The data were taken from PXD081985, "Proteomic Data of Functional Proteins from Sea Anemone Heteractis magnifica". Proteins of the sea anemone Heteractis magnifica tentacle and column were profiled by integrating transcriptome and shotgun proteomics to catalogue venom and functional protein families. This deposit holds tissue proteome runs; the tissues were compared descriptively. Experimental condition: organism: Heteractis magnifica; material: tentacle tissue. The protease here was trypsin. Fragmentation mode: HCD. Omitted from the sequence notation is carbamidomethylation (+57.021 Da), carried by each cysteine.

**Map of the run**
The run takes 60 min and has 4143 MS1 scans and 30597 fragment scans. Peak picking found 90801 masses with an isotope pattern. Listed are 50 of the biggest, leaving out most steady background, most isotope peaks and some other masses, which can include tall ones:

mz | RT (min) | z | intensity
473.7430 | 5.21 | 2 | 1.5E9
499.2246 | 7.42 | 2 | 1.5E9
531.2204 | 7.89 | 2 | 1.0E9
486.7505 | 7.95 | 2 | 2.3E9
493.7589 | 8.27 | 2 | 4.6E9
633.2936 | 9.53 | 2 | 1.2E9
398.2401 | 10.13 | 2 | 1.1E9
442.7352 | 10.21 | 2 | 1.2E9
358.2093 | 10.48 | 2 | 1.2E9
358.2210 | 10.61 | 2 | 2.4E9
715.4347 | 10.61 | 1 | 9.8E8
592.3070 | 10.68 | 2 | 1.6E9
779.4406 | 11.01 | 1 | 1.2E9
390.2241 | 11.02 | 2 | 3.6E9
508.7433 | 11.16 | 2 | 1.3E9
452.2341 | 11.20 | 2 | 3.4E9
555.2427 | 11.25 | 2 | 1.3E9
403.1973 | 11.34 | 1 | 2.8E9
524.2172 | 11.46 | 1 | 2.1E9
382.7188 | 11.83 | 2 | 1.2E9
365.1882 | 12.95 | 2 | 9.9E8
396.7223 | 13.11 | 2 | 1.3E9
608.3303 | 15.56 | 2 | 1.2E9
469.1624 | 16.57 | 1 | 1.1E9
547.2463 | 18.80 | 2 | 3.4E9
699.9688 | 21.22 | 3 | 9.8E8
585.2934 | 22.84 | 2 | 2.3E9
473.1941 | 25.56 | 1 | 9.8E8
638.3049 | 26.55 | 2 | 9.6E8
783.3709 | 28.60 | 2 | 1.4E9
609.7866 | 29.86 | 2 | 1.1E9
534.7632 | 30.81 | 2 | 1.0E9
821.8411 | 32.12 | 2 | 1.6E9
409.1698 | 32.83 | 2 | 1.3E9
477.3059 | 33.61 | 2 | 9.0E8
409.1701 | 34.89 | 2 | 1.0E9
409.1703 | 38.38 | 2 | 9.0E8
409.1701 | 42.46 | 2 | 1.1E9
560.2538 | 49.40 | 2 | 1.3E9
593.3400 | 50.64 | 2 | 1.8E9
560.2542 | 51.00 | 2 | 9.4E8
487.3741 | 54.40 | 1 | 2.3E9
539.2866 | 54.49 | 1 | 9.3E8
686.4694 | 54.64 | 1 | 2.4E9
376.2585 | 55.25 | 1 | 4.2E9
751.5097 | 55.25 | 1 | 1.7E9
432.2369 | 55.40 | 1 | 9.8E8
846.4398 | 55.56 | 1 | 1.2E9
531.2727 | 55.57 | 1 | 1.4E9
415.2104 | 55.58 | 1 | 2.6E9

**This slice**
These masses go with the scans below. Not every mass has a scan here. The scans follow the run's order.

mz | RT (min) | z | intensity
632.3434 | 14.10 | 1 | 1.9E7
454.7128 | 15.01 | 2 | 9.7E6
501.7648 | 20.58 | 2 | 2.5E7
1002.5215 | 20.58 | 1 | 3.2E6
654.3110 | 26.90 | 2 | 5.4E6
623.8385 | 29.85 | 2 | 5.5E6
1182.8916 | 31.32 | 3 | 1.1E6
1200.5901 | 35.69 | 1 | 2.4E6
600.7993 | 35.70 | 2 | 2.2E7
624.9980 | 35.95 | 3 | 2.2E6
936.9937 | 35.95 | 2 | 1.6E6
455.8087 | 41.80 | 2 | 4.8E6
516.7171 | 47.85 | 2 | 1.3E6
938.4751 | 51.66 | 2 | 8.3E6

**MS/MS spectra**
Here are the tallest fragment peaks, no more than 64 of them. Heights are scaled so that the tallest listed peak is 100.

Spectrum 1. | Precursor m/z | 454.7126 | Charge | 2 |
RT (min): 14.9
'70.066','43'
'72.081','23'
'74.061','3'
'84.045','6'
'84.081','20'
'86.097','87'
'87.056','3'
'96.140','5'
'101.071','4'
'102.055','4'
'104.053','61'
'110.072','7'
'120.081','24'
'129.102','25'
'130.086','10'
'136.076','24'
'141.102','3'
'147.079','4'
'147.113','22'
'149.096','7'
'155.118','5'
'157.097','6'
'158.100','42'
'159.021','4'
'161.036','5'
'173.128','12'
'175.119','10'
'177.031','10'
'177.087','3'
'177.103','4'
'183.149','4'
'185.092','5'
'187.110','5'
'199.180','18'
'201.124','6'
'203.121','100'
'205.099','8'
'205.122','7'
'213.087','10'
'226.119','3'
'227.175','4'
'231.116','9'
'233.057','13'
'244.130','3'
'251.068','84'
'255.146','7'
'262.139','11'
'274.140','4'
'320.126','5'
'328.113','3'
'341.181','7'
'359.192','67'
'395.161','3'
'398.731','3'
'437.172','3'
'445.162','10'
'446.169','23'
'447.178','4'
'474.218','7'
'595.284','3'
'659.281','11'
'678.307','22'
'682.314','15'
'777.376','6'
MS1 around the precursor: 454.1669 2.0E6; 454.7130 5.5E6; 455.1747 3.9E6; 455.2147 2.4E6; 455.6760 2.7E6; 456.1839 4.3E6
Hits:
* MVGFDPDK: 99%
Explained peaks: 70.066 [imm P], 72.081 [imm V], 84.081 [imm K-NH3], 104.053 [imm M], 120.081 [imm F], 129.102 [y1-H2O], 130.086 [y1-NH3], 147.113 [y1], 157.097 [internal VG], 185.092 [internal DP-CO], 203.121 [a2], 213.087 [internal DP], 231.116 [b2], 244.130 [y2-H2O], 262.139 [y2], 320.126 [internal GFD], 328.113 [internal DPD], 341.181 [y3-H2O], 359.192 [y3], 474.218 [y4], 678.307 [y6], 777.376 [y7]

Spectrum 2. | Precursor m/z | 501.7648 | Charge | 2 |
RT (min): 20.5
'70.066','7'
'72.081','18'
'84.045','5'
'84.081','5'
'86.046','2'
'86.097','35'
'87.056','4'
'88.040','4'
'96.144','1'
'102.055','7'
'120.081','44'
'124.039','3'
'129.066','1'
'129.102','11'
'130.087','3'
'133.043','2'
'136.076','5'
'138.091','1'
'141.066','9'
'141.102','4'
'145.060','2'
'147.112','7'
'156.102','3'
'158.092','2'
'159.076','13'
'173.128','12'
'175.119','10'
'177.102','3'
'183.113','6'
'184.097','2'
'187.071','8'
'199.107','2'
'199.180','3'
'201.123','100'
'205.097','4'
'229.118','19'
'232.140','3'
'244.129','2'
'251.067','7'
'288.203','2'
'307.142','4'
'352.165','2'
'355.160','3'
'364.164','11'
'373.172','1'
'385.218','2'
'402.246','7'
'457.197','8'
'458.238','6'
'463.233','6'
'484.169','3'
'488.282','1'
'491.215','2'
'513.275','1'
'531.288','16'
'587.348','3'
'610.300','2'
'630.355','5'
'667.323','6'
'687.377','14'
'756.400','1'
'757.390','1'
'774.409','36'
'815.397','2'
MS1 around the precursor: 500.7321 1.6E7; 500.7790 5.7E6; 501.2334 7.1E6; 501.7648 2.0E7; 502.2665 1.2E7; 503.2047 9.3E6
Hits:
* DLSGVENLR: 99%
Explained peaks: 72.081 [imm V], 84.045 [imm E-H2O], 86.097 [imm L/I], 87.056 [imm N], 88.040 [a1], 102.055 [imm E], 145.060 [internal SG], 158.092 [y1-NH3], 175.119 [y1], 201.123 [a2], 229.118 [b2], 244.129 [internal SGV], 288.203 [y2], 355.160 [b4-H2O], 373.172 [b4], 385.218 [y3-NH3], 402.246 [y3], 513.275 [y4-H2O], 531.288 [y4], 630.355 [y5], 687.377 [y6], 756.400 [y7-H2O], 757.390 [y7-NH3], 774.409 [y7]

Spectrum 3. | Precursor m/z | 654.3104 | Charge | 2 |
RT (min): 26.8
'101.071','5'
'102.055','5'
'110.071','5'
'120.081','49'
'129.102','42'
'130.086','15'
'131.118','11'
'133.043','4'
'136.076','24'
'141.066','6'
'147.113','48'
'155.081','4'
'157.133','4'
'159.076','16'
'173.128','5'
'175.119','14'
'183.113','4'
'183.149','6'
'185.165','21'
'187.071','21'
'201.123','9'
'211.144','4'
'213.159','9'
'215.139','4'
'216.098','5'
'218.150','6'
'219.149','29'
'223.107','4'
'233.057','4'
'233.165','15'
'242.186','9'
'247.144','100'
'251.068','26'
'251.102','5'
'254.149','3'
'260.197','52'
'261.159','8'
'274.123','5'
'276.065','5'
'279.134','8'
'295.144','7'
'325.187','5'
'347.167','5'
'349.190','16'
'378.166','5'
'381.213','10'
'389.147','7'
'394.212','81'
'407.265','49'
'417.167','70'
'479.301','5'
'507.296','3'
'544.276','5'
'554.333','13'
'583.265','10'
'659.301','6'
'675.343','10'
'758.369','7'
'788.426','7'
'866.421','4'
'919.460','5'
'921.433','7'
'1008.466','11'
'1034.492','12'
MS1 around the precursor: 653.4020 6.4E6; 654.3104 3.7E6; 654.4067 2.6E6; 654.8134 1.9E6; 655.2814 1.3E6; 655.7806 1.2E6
Hits:
* LCDMLTQVGDR: 90%
Explained peaks: 101.071 [imm Q], 133.043 [imm C(cam)], 175.119 [y1], 274.123 [b2], 279.134 [y5-NH3++], 347.167 [y3], 389.147 [b3], 675.343 [y6], 788.426 [y7], 919.460 [y8], 1034.492 [y9]

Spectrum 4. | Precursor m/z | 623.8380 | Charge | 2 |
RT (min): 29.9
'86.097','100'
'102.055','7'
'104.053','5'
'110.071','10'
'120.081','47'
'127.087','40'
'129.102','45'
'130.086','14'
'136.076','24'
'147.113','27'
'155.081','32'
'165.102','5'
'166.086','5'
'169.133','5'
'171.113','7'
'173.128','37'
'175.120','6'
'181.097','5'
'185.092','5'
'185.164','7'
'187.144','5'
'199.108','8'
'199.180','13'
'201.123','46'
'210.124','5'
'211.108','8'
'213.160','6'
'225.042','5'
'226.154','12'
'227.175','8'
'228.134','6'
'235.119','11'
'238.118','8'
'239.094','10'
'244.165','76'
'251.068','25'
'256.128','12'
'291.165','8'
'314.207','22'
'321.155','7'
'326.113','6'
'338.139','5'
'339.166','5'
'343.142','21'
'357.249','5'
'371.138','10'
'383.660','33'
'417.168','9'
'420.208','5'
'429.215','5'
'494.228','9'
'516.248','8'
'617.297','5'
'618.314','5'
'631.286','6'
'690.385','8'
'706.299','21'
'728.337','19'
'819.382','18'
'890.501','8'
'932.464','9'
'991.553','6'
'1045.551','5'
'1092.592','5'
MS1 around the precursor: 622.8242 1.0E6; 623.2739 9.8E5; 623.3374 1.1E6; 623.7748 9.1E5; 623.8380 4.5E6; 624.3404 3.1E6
Hits:
* GPTTSLTMTIPK: 99%
Explained peaks: 86.097 [imm L/I], 104.053 [imm M], 127.087 [a2], 129.102 [y1-H2O], 130.086 [y1-NH3], 147.113 [y1], 155.081 [b2], 226.154 [y2-H2O], 228.134 [a3], 238.118 [b3-H2O], 244.165 [y2], 256.128 [b3], 339.166 [b4-H2O], 357.249 [y3], 690.385 [y6], 890.501 [y8], 991.553 [y9], 1092.592 [y10]

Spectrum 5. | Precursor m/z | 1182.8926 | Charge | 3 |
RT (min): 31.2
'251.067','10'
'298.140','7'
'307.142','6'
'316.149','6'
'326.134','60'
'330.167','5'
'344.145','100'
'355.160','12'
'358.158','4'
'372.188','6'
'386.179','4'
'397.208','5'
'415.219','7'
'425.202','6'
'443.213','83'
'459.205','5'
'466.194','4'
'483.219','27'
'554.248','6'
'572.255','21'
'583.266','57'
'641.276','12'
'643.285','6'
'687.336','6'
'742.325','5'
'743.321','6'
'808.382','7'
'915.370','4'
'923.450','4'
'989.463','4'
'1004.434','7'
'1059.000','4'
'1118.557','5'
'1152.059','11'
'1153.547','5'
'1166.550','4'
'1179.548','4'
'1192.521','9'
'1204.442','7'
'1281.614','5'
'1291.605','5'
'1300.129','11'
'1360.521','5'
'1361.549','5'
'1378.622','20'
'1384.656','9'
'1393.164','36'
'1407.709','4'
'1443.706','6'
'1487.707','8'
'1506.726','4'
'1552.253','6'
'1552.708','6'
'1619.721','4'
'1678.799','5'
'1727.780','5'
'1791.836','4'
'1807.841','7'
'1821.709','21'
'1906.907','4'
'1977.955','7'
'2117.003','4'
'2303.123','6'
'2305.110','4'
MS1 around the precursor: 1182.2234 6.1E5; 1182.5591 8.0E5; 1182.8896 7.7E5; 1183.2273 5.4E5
Hits: no peptide assigned

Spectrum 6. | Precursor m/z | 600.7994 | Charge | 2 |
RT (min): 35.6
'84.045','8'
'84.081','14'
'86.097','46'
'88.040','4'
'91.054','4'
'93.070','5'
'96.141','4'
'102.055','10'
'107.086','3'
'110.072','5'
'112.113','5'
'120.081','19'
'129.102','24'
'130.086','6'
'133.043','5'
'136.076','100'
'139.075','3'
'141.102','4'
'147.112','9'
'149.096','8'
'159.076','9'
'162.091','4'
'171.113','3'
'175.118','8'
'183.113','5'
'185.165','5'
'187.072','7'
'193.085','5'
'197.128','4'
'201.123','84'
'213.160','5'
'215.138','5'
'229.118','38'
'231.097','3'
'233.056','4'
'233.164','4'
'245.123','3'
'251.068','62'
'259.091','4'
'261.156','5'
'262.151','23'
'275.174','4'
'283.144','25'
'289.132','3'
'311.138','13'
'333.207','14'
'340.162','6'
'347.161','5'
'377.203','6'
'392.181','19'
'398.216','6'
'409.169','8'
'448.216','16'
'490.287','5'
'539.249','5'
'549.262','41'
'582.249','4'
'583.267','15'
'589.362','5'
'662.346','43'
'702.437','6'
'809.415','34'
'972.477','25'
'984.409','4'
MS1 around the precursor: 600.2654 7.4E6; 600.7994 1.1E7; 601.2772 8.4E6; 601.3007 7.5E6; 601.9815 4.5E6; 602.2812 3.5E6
Hits:
* DIYFITGESR: 99%
Explained peaks: 84.045 [imm E-H2O], 86.097 [imm L/I], 88.040 [a1], 102.055 [imm E], 120.081 [imm F], 136.076 [imm Y], 159.076 [internal TG], 175.118 [y1], 187.072 [internal GE], 197.128 [internal IT-H2O], 201.123 [a2], 215.138 [internal IT], 229.118 [b2], 245.123 [y2-NH3], 262.151 [y2], 283.144 [internal YF-CO], 311.138 [internal YF], 392.181 [b3], 448.216 [y4], 539.249 [b4], 549.262 [y5], 662.346 [y6], 809.415 [y7], 972.477 [y8]

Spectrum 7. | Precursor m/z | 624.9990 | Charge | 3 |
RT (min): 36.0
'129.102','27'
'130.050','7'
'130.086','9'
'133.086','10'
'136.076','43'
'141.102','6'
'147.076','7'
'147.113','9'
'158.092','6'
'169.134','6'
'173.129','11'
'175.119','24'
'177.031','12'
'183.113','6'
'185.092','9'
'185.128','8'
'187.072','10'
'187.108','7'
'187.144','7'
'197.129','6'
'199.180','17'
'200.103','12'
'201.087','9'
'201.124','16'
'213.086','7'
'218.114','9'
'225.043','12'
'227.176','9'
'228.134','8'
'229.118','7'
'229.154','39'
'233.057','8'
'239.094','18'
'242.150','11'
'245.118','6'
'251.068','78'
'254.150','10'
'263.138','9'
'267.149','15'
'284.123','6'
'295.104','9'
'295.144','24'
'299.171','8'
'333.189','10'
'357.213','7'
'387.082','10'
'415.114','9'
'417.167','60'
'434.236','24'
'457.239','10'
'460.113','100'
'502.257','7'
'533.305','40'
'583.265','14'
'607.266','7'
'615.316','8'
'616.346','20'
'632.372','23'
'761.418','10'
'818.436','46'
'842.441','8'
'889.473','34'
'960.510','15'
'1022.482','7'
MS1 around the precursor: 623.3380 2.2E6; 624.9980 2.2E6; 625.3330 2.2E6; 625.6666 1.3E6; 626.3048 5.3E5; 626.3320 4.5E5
Hits:
* VSQTGAALNAAAGEVVTASR: 99%
Explained peaks: 158.092 [y1-NH3], 175.119 [y1], 187.108 [b2], 200.103 [internal GAA], 299.171 [internal ALN], 333.189 [y3], 434.236 [y4], 533.305 [y5], 615.316 [b7], 632.372 [y6], 761.418 [y7], 818.436 [y8], 842.441 [b9], 889.473 [y9], 960.510 [y10]

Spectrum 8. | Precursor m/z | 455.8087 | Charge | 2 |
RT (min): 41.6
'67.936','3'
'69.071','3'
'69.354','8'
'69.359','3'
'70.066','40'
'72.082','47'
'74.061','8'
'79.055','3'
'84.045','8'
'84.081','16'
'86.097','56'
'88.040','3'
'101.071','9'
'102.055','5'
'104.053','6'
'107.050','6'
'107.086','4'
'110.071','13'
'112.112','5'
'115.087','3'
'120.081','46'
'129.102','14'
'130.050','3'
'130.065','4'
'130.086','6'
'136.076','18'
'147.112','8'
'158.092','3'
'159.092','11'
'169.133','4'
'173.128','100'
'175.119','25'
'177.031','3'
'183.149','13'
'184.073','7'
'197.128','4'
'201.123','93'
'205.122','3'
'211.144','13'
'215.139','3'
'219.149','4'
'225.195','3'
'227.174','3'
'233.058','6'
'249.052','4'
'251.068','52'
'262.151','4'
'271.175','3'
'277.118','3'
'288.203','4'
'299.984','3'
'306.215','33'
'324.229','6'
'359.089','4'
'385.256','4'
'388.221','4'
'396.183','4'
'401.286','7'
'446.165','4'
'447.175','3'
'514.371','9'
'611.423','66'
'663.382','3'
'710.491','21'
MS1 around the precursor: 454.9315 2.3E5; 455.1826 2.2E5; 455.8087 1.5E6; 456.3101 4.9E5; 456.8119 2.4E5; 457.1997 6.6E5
Hits:
* TVVPLLLR: 99%
Explained peaks: 70.066 [imm P], 72.082 [imm V], 74.061 [a1], 86.097 [imm L/I], 158.092 [y1-NH3], 169.133 [internal VP-CO], 173.128 [a2], 175.119 [y1], 183.149 [internal PL-CO], 197.128 [internal VP], 201.123 [b2], 211.144 [internal PL], 227.174 [internal LL], 271.175 [y2-NH3], 288.203 [y2], 306.215 [y5++], 324.229 [internal PLL], 401.286 [y3], 514.371 [y4], 611.423 [y5], 710.491 [y6]

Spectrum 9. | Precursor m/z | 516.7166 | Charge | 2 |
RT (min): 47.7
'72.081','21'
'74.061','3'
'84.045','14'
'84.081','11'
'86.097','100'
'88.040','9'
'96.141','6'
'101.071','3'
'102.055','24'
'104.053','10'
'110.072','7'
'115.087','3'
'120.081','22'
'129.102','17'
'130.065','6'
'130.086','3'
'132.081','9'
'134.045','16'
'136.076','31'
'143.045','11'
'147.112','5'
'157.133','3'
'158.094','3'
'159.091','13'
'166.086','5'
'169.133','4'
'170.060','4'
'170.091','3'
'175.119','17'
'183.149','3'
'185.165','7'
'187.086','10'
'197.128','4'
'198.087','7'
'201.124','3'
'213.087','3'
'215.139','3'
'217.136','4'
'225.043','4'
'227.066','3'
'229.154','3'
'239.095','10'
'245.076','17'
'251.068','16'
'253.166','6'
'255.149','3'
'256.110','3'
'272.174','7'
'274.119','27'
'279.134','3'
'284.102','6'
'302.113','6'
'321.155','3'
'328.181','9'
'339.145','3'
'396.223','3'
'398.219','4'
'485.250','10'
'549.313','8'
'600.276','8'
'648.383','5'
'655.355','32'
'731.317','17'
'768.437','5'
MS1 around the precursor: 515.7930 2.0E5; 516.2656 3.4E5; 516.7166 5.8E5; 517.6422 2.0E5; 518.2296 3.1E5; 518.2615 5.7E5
Hits:
* DWMDFYR: 55%
Explained peaks: 88.040 [a1], 104.053 [imm M], 120.081 [imm F], 136.076 [imm Y], 158.094 [y1-NH3], 159.091 [imm W], 175.119 [y1], 274.119 [a2], 284.102 [b2-H2O], 302.113 [b2], 321.155 [y2-NH3], 485.250 [y3], 600.276 [y4], 731.317 [y5]

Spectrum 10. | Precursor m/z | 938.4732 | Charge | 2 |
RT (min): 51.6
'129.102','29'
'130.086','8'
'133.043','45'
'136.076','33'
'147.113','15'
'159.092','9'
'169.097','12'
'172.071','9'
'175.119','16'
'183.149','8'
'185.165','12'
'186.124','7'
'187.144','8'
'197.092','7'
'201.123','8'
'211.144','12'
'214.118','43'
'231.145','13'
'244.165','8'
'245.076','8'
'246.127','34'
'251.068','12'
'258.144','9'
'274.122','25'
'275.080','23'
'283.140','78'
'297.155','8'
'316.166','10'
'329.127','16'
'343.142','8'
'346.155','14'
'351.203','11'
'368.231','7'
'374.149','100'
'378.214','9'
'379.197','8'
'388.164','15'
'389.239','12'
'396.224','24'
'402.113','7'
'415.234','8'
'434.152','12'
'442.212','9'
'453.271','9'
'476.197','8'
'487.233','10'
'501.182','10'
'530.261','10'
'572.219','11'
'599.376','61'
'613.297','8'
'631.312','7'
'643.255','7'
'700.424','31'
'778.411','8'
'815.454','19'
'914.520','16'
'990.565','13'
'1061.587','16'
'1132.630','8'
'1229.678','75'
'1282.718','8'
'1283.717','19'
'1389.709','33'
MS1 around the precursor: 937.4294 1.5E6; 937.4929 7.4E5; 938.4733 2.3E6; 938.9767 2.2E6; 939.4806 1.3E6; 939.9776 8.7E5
Hits:
* VNCICPAFVDTPLLEK: 99%
Explained peaks: 129.102 [y1-H2O], 130.086 [y1-NH3], 133.043 [imm C(cam)], 147.113 [y1], 169.097 [internal PA], 183.149 [internal PL-CO], 186.124 [a2], 197.092 [b2-NH3], 211.144 [internal PL], 214.118 [b2], 246.127 [internal CI-CO], 258.144 [y2-H2O], 274.122 [internal CI], 275.080 [internal NC], 316.166 [internal PAF], 329.127 [internal CPA], 346.155 [a3], 374.149 [b3], 388.164 [internal NCI], 389.239 [y3], 415.234 [internal PAFV], 434.152 [internal CIC], 442.212 [internal ICPA], 453.271 [internal PLLE], 476.197 [internal CPAF], 487.233 [b4], 530.261 [internal PAFVD], 599.376 [y5], 631.312 [internal PAFVDT], 700.424 [y6], 815.454 [y7], 914.520 [y8], 1061.587 [y9], 1132.630 [y10], 1229.678 [y11], 1389.709 [y12]

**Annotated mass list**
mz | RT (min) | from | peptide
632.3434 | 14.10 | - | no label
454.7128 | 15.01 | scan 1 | MVGFDPDK
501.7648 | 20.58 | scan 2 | DLSGVENLR
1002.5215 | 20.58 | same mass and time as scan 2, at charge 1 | DLSGVENLR
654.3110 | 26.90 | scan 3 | LCDMLTQVGDR
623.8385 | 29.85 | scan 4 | GPTTSLTMTIPK
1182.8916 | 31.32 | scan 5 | no label
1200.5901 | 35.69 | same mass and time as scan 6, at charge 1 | DIYFITGESR
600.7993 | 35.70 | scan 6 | DIYFITGESR
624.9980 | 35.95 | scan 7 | VSQTGAALNAAAGEVVTASR
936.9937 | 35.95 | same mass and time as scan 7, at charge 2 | VSQTGAALNAAAGEVVTASR
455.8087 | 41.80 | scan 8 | TVVPLLLR
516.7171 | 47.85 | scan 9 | DWMDFYR (uncertain)
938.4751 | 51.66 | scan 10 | VNCICPAFVDTPLLEK